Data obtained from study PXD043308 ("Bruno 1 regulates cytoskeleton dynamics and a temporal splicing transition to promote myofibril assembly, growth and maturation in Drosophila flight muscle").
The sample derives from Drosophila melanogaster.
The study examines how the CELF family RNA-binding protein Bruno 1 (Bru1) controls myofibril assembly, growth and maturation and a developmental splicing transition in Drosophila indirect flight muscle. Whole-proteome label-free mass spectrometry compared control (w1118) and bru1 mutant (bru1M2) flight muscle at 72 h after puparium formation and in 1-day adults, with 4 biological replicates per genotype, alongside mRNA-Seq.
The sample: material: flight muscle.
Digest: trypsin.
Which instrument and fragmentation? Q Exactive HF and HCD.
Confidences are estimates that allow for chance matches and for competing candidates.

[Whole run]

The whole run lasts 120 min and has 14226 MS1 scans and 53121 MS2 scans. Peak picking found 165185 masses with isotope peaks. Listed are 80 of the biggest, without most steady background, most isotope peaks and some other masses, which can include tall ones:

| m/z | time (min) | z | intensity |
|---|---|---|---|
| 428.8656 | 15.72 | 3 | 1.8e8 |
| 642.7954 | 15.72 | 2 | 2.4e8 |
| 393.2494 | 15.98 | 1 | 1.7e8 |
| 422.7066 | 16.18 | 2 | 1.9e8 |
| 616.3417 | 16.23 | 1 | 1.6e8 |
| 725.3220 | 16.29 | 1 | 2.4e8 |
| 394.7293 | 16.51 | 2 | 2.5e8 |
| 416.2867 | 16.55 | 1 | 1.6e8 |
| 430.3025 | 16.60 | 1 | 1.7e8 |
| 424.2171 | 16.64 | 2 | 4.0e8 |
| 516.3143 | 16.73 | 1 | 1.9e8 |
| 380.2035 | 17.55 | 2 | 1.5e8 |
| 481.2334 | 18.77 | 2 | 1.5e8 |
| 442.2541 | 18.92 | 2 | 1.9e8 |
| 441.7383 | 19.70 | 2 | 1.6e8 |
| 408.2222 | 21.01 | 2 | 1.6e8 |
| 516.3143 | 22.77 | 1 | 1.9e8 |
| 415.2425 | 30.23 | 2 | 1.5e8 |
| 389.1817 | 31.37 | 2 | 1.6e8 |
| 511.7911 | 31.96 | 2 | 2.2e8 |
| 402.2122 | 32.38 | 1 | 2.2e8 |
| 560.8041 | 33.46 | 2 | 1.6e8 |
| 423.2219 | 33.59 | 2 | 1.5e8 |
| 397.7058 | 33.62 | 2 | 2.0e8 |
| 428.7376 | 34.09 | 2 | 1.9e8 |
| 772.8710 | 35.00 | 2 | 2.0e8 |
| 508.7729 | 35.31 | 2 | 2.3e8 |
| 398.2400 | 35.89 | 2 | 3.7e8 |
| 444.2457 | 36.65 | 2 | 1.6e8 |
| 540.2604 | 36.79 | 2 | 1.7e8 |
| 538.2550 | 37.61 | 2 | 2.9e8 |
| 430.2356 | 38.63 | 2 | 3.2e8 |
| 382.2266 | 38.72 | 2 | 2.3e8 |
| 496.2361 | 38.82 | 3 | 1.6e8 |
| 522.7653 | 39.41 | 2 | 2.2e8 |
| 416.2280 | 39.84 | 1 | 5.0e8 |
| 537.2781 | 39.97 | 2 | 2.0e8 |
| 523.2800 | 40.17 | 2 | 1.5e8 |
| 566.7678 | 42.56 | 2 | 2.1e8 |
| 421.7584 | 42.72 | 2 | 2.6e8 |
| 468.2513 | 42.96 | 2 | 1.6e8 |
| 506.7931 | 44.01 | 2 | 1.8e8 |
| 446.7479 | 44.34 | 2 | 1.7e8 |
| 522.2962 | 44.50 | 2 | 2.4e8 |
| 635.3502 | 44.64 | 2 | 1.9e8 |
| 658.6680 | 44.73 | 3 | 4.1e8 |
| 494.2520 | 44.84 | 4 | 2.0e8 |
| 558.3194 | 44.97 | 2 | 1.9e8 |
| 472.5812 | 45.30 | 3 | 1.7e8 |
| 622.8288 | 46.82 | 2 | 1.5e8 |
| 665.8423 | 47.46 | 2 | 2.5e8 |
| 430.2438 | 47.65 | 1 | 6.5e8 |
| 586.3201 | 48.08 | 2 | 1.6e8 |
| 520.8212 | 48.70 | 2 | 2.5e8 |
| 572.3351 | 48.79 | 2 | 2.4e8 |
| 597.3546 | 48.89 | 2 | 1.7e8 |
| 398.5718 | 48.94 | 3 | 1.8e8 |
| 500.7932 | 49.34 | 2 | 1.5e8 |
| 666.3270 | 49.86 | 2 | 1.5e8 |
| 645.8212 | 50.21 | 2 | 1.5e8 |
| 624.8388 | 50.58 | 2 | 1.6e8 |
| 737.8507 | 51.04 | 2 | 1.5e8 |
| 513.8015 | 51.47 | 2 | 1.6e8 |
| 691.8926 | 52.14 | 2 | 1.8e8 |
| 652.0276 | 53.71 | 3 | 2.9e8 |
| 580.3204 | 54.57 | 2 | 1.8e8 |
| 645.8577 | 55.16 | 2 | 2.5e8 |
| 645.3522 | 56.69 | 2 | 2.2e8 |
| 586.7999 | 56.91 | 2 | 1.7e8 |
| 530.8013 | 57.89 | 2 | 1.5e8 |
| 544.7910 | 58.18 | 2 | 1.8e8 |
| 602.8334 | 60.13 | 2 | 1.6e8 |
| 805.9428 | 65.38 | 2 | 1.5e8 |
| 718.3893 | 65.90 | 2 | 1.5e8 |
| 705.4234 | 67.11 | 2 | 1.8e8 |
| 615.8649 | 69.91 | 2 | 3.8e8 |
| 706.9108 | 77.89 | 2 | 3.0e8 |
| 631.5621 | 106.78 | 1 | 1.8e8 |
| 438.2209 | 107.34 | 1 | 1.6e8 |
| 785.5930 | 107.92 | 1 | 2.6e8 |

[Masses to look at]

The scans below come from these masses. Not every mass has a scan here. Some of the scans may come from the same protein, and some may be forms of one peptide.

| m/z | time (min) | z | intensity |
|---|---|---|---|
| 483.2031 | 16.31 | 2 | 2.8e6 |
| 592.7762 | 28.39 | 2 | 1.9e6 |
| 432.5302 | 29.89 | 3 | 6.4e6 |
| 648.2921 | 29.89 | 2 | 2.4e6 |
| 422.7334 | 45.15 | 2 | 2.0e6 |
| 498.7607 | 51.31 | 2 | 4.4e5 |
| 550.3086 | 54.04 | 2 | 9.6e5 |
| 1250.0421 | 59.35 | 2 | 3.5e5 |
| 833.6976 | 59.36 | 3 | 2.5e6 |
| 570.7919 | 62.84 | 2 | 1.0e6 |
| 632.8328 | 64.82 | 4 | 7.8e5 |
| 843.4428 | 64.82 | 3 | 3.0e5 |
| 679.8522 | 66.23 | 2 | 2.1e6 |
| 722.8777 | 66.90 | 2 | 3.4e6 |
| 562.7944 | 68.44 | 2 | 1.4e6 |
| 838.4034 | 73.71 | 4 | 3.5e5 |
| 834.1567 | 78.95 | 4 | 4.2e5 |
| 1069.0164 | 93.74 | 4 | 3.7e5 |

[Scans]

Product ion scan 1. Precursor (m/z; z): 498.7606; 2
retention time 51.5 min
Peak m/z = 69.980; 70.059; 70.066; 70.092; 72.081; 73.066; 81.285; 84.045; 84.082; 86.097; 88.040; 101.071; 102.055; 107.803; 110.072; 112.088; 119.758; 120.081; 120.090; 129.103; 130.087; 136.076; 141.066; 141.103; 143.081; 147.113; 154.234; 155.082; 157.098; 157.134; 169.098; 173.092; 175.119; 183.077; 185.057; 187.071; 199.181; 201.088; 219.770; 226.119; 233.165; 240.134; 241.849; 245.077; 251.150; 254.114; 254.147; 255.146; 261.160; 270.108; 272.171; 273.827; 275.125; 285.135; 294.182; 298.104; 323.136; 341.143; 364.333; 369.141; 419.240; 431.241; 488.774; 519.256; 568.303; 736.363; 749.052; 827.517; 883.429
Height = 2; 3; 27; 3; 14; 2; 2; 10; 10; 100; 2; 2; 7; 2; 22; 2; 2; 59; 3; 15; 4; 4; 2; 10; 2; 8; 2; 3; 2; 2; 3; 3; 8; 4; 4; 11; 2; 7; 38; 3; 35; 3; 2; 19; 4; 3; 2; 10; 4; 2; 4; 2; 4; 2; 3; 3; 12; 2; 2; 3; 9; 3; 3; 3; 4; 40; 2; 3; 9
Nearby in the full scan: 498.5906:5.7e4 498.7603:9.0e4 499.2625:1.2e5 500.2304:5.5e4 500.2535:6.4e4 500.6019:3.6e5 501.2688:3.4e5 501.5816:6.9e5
Candidates: {"IFSTEFPR": "90%"}
Source protein: FI20725p1 (CG15293-RA, I7CDY4)
Fragment ions:
175.119  y1
272.171  y2
419.240  y3
736.363  y6
883.429  y7
261.160  b2
255.146  y2-NH3
233.165  a2
70.066  imm. P
84.045  imm. E-H2O
86.097  imm. L/I
102.055  imm. E
112.088  imm. R-NH3
120.081  imm. F

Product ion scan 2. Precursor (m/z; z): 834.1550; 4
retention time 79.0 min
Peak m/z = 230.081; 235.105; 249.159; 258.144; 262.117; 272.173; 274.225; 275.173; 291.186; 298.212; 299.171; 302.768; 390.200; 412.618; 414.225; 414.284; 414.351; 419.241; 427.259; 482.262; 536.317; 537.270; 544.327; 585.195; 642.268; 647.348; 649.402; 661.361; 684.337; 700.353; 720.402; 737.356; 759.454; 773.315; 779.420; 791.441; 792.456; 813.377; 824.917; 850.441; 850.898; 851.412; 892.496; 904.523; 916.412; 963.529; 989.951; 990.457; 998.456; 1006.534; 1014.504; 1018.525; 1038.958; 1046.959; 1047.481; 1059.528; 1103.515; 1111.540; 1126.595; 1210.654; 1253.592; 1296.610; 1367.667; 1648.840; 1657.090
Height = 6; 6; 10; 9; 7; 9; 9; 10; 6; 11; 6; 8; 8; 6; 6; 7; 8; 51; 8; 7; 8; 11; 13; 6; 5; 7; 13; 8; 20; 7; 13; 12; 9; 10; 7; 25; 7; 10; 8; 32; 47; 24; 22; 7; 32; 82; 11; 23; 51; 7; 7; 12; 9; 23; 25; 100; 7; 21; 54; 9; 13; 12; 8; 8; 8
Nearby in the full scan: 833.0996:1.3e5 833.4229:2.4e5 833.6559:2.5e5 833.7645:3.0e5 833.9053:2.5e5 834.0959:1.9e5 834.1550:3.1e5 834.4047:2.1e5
Candidates: {"LITHALGGEAYLNFMGNEFGHPEWLDFPR picked at isotope +2": "90%", "LITHALGGEAYLN(deam)FMGNEFGHPEWLDFPR picked at isotope +1": "10%"}
Source protein: 1,4-alpha-glucan branching enzyme (AGBE-RA, U3NIM6)
Fragment ions (first sequence):
272.173  y2
419.241  y3
647.348  y5
1059.528  y8
1253.592  y10
850.898  y14^2
916.412  y15^2
989.951  y16^2
1046.959  y17^2
1103.515  y18^2
536.317  b5
649.402  b6
892.496  b9
963.529  b10
482.262  b10^2
1126.595  b11
813.377  y13-H2O^2
262.117  internal NF
299.171  internal ALGG
990.457  y16^2 iso1

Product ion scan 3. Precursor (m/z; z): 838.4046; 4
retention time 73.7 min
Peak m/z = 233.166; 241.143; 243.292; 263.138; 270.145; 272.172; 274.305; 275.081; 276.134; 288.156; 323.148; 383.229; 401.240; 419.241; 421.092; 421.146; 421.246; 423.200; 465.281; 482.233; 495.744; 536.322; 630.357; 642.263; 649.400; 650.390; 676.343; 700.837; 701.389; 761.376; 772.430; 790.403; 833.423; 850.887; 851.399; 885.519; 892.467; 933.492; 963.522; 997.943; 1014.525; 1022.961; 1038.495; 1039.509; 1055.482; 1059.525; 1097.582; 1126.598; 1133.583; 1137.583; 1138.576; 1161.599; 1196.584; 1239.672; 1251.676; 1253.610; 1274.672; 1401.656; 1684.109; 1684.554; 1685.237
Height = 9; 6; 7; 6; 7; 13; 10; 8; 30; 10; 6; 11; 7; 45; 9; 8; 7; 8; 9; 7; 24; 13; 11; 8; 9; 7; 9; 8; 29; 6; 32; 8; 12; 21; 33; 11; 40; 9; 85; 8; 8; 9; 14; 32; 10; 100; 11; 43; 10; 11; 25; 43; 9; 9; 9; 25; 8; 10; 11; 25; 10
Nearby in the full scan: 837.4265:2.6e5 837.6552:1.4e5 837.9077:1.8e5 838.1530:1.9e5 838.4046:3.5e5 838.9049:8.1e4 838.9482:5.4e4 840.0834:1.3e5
Candidates: {"LITHALGGEAYLNFM(ox)GNEFGHPEWLDFPR picked at isotope +3": "60%", "LITHALGGEAYLN(deam)FM(ox)GNEFGHPEWLDFPR picked at isotope +2": "35%"}
Source protein: 1,4-alpha-glucan branching enzyme (AGBE-RA, U3NIM6)
Fragment ions (first sequence):
272.172  y2
419.241  y3
833.423  y6
1059.525  y8
1196.584  y9
1253.610  y10
700.837  y11^2
850.887  y14^2
997.943  y16^2
465.281  b4
536.322  b5
649.400  b6
963.522  b10
1126.598  b11
1239.672  b12

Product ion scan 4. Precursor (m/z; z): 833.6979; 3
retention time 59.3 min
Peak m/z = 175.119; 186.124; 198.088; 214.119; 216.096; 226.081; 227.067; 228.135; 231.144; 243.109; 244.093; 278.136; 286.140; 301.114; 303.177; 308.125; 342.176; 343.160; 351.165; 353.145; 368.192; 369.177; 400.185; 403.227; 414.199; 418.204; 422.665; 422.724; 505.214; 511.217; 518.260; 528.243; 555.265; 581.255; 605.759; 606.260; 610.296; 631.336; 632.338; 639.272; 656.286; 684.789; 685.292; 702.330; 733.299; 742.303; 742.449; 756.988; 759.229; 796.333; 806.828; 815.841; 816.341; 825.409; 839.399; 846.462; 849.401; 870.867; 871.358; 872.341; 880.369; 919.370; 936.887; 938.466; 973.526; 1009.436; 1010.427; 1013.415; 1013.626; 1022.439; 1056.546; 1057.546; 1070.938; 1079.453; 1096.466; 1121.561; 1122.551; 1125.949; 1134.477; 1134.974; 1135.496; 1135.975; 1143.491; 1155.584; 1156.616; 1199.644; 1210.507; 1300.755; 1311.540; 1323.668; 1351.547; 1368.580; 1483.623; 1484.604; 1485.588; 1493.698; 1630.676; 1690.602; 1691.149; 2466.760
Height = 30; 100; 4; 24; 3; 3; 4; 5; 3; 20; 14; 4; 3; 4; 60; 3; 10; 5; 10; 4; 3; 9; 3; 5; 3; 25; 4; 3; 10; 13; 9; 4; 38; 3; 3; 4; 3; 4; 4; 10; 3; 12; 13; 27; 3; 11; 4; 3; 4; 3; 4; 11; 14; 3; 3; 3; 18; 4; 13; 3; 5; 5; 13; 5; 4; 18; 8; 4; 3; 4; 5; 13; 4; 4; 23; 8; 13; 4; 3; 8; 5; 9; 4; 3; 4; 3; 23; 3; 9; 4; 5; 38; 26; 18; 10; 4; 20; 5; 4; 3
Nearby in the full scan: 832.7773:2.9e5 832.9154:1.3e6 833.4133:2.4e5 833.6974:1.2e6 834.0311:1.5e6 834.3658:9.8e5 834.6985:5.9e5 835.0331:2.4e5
Candidates: {"NVQDGLNQFDGTNSC(cam)FFHDGAR": "99%"}
Source protein: 1,4-alpha-glucan branching enzyme (AGBE-RA, U3NIM6)
Fragment ions:
175.119  y1
303.177  y3
418.204  y4
555.265  y5
278.136  y5^2
702.330  y6
849.401  y7
1009.436  y8
505.214  y8^2
1096.466  y9
1210.507  y10
605.759  y10^2
1311.540  y11
656.286  y11^2
1368.580  y12
684.789  y12^2
1483.623  y13
742.303  y13^2
1630.676  y14
815.841  y14^2
936.887  y16^2
1079.453  y19^2
1143.491  y20^2
214.119  b2
342.176  b3
343.160  y6-NH3^2
1351.547  y12-NH3
733.299  y13-H2O^2
806.828  y14-H2O^2
870.867  y15-H2O^2
871.358  y15-NH3^2
1013.415  y18-NH3^2
1070.938  y19-NH3^2
1134.477  y20-H2O^2
1134.974  y20-NH3^2
186.124  a2
198.088  internal TN-H2O
216.096  internal TN
228.135  internal VQ
243.109  internal NQ
244.093  internal QD
286.140  internal DGL
301.114  internal QDG
400.185  internal VQDG
414.199  internal QDGL
606.260  y10^2 iso1
685.292  y12^2 iso1
816.341  y14^2 iso1

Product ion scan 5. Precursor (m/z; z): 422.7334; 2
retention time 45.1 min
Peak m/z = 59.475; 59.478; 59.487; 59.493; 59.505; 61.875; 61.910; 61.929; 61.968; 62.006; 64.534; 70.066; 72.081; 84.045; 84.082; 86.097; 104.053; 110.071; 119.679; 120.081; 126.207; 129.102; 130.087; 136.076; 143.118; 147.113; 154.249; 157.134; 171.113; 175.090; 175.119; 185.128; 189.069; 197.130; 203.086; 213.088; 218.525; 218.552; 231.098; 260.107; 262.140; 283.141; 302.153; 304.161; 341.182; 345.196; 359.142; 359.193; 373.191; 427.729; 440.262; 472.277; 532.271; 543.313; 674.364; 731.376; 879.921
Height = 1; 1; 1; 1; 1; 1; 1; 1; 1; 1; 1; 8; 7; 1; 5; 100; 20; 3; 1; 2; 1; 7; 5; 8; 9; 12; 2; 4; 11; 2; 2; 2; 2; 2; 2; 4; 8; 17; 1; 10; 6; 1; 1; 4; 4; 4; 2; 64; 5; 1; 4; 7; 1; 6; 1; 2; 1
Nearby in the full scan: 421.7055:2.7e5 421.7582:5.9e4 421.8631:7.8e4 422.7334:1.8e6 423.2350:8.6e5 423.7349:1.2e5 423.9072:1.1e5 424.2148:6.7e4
Candidates: {"LGMAIPDK": "99%"}
Source protein: 1,4-alpha-glucan branching enzyme (AGBE-RA, U3NIM6)
Fragment ions:
147.113  y1
262.140  y2
359.193  y3
472.277  y4
543.313  y5
731.376  y7
171.113  b2
302.153  b3
373.191  b4
129.102  y1-H2O
130.087  y1-NH3
341.182  y3-H2O
143.118  a2
345.196  a4
157.134  internal AI-CO
175.090  internal MA-CO
185.128  internal AI
189.069  internal GM
203.086  internal MA
213.088  internal PD
260.107  internal GMA
70.066  imm. P
84.082  imm. K-NH3
86.097  imm. L/I
104.053  imm. M

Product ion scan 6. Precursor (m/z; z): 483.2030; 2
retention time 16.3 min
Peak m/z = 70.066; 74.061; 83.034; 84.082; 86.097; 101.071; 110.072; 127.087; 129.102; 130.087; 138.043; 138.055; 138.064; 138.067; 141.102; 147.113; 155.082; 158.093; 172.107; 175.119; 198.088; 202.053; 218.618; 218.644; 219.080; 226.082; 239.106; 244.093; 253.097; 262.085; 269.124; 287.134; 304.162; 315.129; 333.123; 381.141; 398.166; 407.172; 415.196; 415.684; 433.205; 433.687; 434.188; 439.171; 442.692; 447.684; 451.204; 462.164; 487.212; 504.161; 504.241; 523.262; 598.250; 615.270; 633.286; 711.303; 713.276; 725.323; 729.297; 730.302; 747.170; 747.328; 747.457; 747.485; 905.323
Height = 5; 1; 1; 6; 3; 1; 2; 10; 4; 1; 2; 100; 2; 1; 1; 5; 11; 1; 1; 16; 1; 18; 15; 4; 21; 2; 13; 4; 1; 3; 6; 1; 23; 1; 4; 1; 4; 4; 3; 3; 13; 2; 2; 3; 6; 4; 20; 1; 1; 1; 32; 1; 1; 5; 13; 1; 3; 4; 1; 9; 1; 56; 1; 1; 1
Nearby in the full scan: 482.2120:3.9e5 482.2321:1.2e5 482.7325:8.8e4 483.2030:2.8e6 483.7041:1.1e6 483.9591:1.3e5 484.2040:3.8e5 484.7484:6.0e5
Candidates: {"AM(ox)NEAEER": "99%"}
Source protein: 1,4-alpha-glucan branching enzyme (AGBE-RA, U3NIM6)
Fragment ions:
175.119  y1
304.162  y2
433.205  y3
504.241  y4
633.286  y5
747.328  y6
447.684  y7^2
219.080  b2
333.123  b3
462.164  b4
158.093  y1-NH3
287.134  y2-NH3
415.196  y3-H2O
487.212  y4-NH3
615.270  y5-H2O
730.302  y6-NH3
415.684  y7-CH4SO^2
439.171  y7-NH3^2
155.082  b2-CH4SO
269.124  b3-CH4SO
398.166  b4-CH4SO
598.250  b6-CH4SO
451.204  parent-CH4SO^2
226.082  internal NE-H2O
244.093  internal NE
262.085  internal M(ox)N
315.129  internal NEA

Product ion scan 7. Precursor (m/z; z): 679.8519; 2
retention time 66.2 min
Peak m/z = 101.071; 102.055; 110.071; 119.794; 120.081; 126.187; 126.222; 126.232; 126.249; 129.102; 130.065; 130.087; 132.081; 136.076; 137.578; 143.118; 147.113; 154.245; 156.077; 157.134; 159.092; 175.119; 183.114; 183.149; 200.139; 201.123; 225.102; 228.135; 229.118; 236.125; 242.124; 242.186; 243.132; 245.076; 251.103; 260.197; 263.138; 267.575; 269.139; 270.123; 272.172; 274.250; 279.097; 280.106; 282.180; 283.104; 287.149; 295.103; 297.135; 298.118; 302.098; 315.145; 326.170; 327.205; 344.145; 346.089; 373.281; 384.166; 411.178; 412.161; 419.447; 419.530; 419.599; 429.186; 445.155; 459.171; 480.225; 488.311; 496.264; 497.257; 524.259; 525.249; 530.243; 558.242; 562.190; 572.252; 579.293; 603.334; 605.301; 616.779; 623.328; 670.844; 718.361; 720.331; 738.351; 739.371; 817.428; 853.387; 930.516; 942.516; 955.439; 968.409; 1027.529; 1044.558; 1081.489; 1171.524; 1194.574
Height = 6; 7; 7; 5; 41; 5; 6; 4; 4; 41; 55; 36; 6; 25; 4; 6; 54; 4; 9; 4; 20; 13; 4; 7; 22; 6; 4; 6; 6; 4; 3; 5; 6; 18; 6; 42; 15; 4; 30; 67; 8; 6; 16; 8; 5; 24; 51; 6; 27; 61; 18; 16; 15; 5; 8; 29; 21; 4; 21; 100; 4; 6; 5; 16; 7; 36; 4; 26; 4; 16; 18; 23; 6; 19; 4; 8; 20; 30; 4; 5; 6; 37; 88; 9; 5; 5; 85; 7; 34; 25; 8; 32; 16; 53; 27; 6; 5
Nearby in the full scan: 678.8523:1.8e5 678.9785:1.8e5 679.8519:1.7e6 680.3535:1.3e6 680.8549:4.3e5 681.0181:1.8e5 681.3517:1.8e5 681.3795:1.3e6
Candidates: {"QWNLVDDDLLK": "99%"}
Source protein: 1,4-alpha-glucan branching enzyme (AGBE-RA, U3NIM6)
Fragment ions:
147.113  y1
260.197  y2
373.281  y3
488.311  y4
603.334  y5
718.361  y6
817.428  y7
930.516  y8
1044.558  y9
315.145  b2
429.186  b3
129.102  y1-H2O
130.087  y1-NH3
242.186  y2-H2O
1027.529  y9-NH3
297.135  b2-H2O
298.118  b2-NH3
411.178  b3-H2O
412.161  b3-NH3
524.259  b4-H2O
525.249  b4-NH3
623.328  b5-H2O
738.351  b6-H2O
853.387  b7-H2O
968.409  b8-H2O
1081.489  b9-H2O
1194.574  b10-H2O
101.071  a1
287.149  a2
670.844  parent-H2O^2
200.139  internal NL-CO
201.123  internal DL-CO
228.135  internal NL
229.118  internal DL
327.205  internal NLV
344.145  internal DDL
346.089  internal DDD
445.155  internal VDDD
459.171  internal DDDL
159.092  imm. W

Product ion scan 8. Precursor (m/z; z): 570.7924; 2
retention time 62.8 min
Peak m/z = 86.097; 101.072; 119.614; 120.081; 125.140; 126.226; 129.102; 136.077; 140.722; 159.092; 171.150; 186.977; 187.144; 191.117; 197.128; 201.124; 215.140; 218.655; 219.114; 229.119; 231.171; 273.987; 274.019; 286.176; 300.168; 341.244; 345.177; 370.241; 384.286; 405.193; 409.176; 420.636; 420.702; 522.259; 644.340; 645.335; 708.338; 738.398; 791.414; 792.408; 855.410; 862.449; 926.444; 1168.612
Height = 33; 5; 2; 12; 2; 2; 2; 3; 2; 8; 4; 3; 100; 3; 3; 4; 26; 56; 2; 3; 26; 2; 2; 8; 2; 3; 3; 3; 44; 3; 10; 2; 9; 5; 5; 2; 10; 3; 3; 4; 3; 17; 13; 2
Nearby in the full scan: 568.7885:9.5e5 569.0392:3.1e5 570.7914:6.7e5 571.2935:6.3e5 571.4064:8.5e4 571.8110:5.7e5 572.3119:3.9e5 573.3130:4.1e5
Candidates: {"TIAFWLM(ox)DK": "99%"}
Source protein: 1,4-alpha-glucan branching enzyme (AGBE-RA, U3NIM6)
Fragment ions:
409.176  y3
522.259  y4
708.338  y5
855.410  y6
926.444  y7
215.140  b2
286.176  b3
129.102  y1-H2O
345.177  y3-CH4SO
644.340  y5-CH4SO
791.414  y6-CH4SO
862.449  y7-CH4SO
197.128  b2-H2O
187.144  a2
191.117  internal AF-CO
219.114  internal AF
405.193  internal AFW
86.097  imm. L/I
120.081  imm. F
159.092  imm. W

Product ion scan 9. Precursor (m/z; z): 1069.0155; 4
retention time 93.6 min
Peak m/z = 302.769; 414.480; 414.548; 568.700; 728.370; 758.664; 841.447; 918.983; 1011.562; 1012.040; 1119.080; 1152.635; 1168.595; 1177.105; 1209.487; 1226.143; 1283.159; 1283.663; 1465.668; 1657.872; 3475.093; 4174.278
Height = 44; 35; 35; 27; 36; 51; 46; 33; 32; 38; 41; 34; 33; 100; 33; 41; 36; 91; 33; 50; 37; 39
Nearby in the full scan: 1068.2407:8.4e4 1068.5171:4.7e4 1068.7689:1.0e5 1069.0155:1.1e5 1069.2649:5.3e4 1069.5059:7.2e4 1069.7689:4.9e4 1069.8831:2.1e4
Candidates: {"GIGEGFSGDYNEYFGLNVDTDALNYLGLANHLLHTIDSR picked at isotope +2": "50%", "GIGEGFSGDYN(deam)EYFGLNVDTDALNYLGLANHLLHTIDSR picked at isotope +1": "5%"}
Source protein: 1,4-alpha-glucan branching enzyme (AGBE-RA, U3NIM6), if the peptide is right
Fragment ions (first sequence):
728.370  y6
841.447  y7
918.983  y16^2
1119.080  y20^2
1226.143  y22^2
1283.159  y23^2
1209.487  b12-NH3
1283.663  y23^2 iso1

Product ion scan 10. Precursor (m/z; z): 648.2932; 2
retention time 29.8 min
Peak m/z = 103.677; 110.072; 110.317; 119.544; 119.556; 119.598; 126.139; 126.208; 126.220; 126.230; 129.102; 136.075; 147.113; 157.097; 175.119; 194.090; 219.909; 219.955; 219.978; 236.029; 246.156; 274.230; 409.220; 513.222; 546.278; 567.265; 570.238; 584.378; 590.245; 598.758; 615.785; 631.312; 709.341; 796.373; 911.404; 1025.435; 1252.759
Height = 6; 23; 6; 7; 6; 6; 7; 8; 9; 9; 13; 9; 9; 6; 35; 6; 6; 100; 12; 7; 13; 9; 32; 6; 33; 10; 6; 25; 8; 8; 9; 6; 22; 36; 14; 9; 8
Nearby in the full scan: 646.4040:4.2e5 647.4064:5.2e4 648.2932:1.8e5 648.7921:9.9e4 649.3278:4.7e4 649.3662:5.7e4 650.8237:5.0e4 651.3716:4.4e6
Candidates: {"VGNNDSYHYAR": "99%"}
Source protein: 1,4-alpha-glucan branching enzyme (AGBE-RA, U3NIM6)
Fragment ions:
175.119  y1
246.156  y2
409.220  y3
546.278  y4
709.341  y5
796.373  y6
911.404  y7
1025.435  y8
513.222  y8^2
598.758  y10^2
157.097  b2
590.245  y10-NH3^2
129.102  a2
110.072  imm. H
136.075  imm. Y

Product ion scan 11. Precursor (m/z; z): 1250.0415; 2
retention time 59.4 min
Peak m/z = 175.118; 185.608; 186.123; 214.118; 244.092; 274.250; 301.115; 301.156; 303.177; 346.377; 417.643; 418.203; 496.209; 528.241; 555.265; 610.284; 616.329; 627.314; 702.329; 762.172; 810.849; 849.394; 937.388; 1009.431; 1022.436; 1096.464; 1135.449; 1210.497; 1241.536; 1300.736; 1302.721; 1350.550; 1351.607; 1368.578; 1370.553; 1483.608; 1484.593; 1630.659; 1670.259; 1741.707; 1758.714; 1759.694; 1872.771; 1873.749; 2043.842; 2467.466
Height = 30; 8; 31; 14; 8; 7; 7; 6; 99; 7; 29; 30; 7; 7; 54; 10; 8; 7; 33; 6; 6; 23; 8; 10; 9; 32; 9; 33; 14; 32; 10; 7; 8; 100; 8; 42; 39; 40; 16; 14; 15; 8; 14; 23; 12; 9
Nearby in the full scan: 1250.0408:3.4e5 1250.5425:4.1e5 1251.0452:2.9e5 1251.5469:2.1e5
The same neutral mass as scan 4, in a different charge state and at about the same time. Recurring here: scan 4's y6, y7, y8, y9, y10, y12, y13 and y14.
Candidates: {"NVQDGLNQFDGTNSC(cam)FFHDGAR": "99%"}
Source protein: 1,4-alpha-glucan branching enzyme (AGBE-RA, U3NIM6)
Fragment ions:
175.118  y1
303.177  y3
418.203  y4
555.265  y5
702.329  y6
849.394  y7
1009.431  y8
1096.464  y9
1210.497  y10
1368.578  y12
1483.608  y13
1630.659  y14
1758.714  y15
1872.771  y16
214.118  b2
627.314  b6
1350.550  y12-H2O
1741.707  y15-NH3
496.209  b5-H2O
610.284  b6-NH3
186.123  a2
1241.536  parent-NH3^2
244.092  internal QD
301.115  internal QDG

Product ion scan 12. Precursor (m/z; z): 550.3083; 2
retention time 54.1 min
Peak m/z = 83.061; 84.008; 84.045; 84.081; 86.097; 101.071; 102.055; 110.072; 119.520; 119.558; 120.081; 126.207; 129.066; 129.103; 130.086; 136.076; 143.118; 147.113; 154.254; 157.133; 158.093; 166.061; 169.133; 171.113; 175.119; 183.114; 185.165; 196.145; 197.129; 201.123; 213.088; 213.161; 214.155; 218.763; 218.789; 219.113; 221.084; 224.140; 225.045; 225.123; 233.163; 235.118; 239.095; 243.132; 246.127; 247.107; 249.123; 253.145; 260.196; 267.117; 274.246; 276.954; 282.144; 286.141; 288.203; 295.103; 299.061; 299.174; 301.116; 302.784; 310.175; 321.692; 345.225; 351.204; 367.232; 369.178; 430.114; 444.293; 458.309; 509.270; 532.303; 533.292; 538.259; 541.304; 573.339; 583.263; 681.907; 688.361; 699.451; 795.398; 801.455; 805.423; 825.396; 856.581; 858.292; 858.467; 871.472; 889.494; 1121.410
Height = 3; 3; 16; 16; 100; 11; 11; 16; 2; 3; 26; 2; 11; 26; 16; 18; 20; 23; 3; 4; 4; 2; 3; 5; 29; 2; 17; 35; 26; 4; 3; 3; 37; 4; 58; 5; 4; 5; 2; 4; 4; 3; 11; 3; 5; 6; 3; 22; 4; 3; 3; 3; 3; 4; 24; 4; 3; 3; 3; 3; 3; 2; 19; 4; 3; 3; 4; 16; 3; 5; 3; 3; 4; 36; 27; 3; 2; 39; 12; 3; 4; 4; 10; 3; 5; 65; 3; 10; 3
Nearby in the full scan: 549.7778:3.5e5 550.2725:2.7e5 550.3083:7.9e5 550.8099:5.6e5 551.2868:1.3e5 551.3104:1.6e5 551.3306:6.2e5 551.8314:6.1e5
Candidates: {"QIGLDEVGLR": "99%"}
Source protein: FI20725p1 (CG15293-RA, I7CDY4)
Fragment ions:
175.119  y1
288.203  y2
345.225  y3
444.293  y4
573.339  y5
688.361  y6
801.455  y7
858.467  y8
299.174  b3
158.093  y1-NH3
224.140  b2-H2O
225.123  b2-NH3
282.144  b3-NH3
509.270  b5-H2O
795.398  b8-NH3
101.071  a1
214.155  a2
541.304  parent-H2O^2
143.118  internal IG-CO
171.113  internal IG
286.141  internal GLD
84.045  imm. E-H2O
86.097  imm. L/I
102.055  imm. E

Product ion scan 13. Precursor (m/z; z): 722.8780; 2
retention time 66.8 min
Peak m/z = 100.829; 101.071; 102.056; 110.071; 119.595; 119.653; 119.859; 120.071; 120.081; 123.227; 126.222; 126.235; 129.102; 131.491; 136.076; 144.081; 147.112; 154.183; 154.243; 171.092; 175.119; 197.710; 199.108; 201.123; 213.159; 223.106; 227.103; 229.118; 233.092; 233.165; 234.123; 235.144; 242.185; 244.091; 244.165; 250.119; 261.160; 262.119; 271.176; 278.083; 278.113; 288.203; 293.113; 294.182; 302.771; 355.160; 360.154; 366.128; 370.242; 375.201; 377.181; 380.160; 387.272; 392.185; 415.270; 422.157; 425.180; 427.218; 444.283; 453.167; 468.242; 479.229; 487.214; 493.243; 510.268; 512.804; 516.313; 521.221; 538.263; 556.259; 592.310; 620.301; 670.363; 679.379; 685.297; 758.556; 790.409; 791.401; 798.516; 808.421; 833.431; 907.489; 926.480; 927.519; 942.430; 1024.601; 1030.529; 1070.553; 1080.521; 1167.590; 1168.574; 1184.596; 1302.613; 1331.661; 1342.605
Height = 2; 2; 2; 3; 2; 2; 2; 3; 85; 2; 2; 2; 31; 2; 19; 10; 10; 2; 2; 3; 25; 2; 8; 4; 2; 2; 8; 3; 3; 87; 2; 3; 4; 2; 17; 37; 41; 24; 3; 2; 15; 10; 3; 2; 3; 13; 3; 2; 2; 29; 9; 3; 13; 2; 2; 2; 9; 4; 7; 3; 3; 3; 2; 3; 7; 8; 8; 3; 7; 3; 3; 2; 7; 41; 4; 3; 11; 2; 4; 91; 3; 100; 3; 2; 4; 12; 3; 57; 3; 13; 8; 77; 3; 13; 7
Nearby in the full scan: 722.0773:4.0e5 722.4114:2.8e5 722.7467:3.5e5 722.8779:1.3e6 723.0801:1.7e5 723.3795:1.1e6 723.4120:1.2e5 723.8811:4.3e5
Candidates: {"LFNYVEYEVLR": "99%"}
Source protein: 1,4-alpha-glucan branching enzyme (AGBE-RA, U3NIM6)
Fragment ions:
175.119  y1
288.203  y2
387.272  y3
516.313  y4
679.379  y5
808.421  y6
907.489  y7
1070.553  y8
1184.596  y9
1331.661  y10
261.160  b2
375.201  b3
538.263  b4
271.176  y2-NH3
370.242  y3-NH3
790.409  y6-H2O
791.401  y6-NH3
233.165  a2
510.268  a4
201.123  internal VE-CO
213.159  internal VL
229.118  internal VE
234.123  internal FN-CO
250.119  internal NY-CO
262.119  internal FN
278.113  internal NY
293.113  internal EY
377.181  internal NYV
392.185  internal YVE
422.157  internal EYE
425.180  internal FNY
521.221  internal VEYE
102.056  imm. E
120.081  imm. F
136.076  imm. Y

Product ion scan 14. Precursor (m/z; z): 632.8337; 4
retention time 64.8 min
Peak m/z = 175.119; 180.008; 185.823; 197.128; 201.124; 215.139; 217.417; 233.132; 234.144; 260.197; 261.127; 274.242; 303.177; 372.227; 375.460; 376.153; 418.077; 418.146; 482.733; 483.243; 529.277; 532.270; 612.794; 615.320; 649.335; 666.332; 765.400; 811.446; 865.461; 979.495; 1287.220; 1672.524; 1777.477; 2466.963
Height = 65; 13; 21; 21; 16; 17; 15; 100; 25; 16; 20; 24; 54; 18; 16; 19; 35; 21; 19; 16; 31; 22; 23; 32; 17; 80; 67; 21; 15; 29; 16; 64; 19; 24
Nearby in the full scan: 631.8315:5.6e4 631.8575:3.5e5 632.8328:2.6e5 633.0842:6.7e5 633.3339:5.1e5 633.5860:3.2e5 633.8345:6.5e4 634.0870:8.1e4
Candidates: {"M(ox)IDVAHSHGLFVLLDVVHSHASK": "90%"}
Source protein: 1,4-alpha-glucan branching enzyme (AGBE-RA, U3NIM6)
Fragment ions:
234.144  y2
529.277  y5
666.332  y6
765.400  y7
979.495  y9
811.446  y15^2
261.127  b2
376.153  b3
612.794  b11^2
197.128  b2-CH4SO
233.132  a2

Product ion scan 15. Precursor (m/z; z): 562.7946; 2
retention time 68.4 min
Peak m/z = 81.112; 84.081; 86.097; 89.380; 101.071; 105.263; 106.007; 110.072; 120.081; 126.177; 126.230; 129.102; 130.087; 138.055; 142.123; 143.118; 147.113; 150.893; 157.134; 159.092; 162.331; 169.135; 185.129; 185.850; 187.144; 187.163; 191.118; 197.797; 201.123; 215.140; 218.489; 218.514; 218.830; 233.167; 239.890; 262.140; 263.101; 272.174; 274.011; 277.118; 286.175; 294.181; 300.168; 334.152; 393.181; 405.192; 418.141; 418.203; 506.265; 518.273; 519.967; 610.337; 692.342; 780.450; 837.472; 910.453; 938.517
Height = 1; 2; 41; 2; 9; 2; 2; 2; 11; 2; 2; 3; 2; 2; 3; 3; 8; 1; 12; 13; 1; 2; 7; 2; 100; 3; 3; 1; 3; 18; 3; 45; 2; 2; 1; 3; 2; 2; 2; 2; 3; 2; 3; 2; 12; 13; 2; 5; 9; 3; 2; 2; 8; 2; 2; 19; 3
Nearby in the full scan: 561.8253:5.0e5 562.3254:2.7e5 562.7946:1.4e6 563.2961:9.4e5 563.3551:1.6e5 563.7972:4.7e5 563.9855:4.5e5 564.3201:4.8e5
Against scan 8, the neutral mass is about 16.00 Da lighter. Recurring here: that scan's b2 and b3. Moved by the same mass: that scan's y3 to 393.181, y4 to 506.265, y5 to 692.342, y7 to 910.453.
Candidates: {"TIAFWLMDK": "99%"}
Source protein: 1,4-alpha-glucan branching enzyme (AGBE-RA, U3NIM6)
Fragment ions:
147.113  y1
262.140  y2
393.181  y3
506.265  y4
692.342  y5
910.453  y7
215.140  b2
286.175  b3
129.102  y1-H2O
130.087  y1-NH3
187.144  a2
157.134  internal IA-CO
185.129  internal IA
272.174  internal WL-CO
300.168  internal WL
405.192  internal AFW
518.273  internal IAFW
84.081  imm. K-NH3
86.097  imm. L/I
120.081  imm. F
159.092  imm. W

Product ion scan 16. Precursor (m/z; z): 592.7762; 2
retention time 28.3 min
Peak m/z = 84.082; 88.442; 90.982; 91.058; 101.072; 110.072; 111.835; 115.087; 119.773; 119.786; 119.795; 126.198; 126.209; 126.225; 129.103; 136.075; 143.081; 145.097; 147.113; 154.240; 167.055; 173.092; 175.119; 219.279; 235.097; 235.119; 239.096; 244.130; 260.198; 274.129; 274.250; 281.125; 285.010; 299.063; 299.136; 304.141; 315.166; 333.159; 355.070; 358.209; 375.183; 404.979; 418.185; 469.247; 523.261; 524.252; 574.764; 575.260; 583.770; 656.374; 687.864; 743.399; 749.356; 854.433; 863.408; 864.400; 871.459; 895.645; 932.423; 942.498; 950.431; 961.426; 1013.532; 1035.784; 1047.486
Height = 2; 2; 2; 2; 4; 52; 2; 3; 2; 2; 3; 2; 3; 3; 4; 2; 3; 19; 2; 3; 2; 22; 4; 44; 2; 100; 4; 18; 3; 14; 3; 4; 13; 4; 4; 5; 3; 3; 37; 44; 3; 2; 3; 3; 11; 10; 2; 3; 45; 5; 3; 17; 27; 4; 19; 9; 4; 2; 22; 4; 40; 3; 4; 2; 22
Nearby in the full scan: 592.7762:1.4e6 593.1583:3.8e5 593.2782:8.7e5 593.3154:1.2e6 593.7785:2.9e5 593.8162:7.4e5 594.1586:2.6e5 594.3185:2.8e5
Candidates: {"HPSNPEGYAGR": "99%"}
Source protein: 1,4-alpha-glucan branching enzyme (AGBE-RA, U3NIM6)
Fragment ions:
175.119  y1
523.261  y5
749.356  y7
375.183  y7^2
863.408  y8
950.431  y9
1047.486  y10
524.252  y10^2
235.119  b2
932.423  y9-H2O
304.141  b3-H2O
418.185  b4-H2O
583.770  parent-H2O^2
281.125  internal PSN-H2O
299.136  internal PSN
110.072  imm. H
136.075  imm. Y

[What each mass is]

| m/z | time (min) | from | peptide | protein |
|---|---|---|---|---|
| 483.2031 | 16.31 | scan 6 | AM(ox)NEAEER | AGBE-RA |
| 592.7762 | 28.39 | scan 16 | HPSNPEGYAGR | AGBE-RA |
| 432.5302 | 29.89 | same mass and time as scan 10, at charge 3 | VGNNDSYHYAR | AGBE-RA |
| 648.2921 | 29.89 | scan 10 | VGNNDSYHYAR | AGBE-RA |
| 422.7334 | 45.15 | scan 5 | LGMAIPDK | AGBE-RA |
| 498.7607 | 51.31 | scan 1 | IFSTEFPR | FI20725p1 (I7CDY4) |
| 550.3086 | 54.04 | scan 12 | QIGLDEVGLR | FI20725p1 (I7CDY4) |
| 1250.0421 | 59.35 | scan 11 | NVQDGLNQFDGTNSC(cam)FFHDGAR | AGBE-RA |
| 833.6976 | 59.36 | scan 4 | NVQDGLNQFDGTNSC(cam)FFHDGAR | AGBE-RA |
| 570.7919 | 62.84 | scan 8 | TIAFWLM(ox)DK | AGBE-RA |
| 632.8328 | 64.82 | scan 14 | M(ox)IDVAHSHGLFVLLDVVHSHASK | AGBE-RA |
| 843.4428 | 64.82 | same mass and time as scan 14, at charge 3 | M(ox)IDVAHSHGLFVLLDVVHSHASK | AGBE-RA |
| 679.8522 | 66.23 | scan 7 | QWNLVDDDLLK | AGBE-RA |
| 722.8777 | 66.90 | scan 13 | LFNYVEYEVLR | AGBE-RA |
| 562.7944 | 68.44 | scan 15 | TIAFWLMDK | AGBE-RA |
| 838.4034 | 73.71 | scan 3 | LITHALGGEAYLNFM(ox)GNEFGHPEWLDFPR picked at isotope +3 (uncertain) | AGBE-RA |
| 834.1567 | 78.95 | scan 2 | LITHALGGEAYLNFMGNEFGHPEWLDFPR picked at isotope +2 | AGBE-RA |
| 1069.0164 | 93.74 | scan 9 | GIGEGFSGDYNEYFGLNVDTDALNYLGLANHLLHTIDSR picked at isotope +2 (uncertain) | AGBE-RA, if the peptide is right |

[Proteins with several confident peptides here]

- Scans 1 and 12: 2 peptides of FI20725p1 (CG15293-RA, I7CDY4). These scans cover residues 53-62 and 149-156 of its 346 residues.
- Scans 2, 3, 4, 5, 6, 7, 8, 10, 11, 13, 14, 15 and 16: 10 peptides of 1,4-alpha-glucan branching enzyme (AGBE-RA, U3NIM6). These scans cover residues 296-340, 350-360, 459-466, 513-521, 549-588, 590-600, 610-617 and 693-703 of its 724 residues. Scan 9 may belong here too.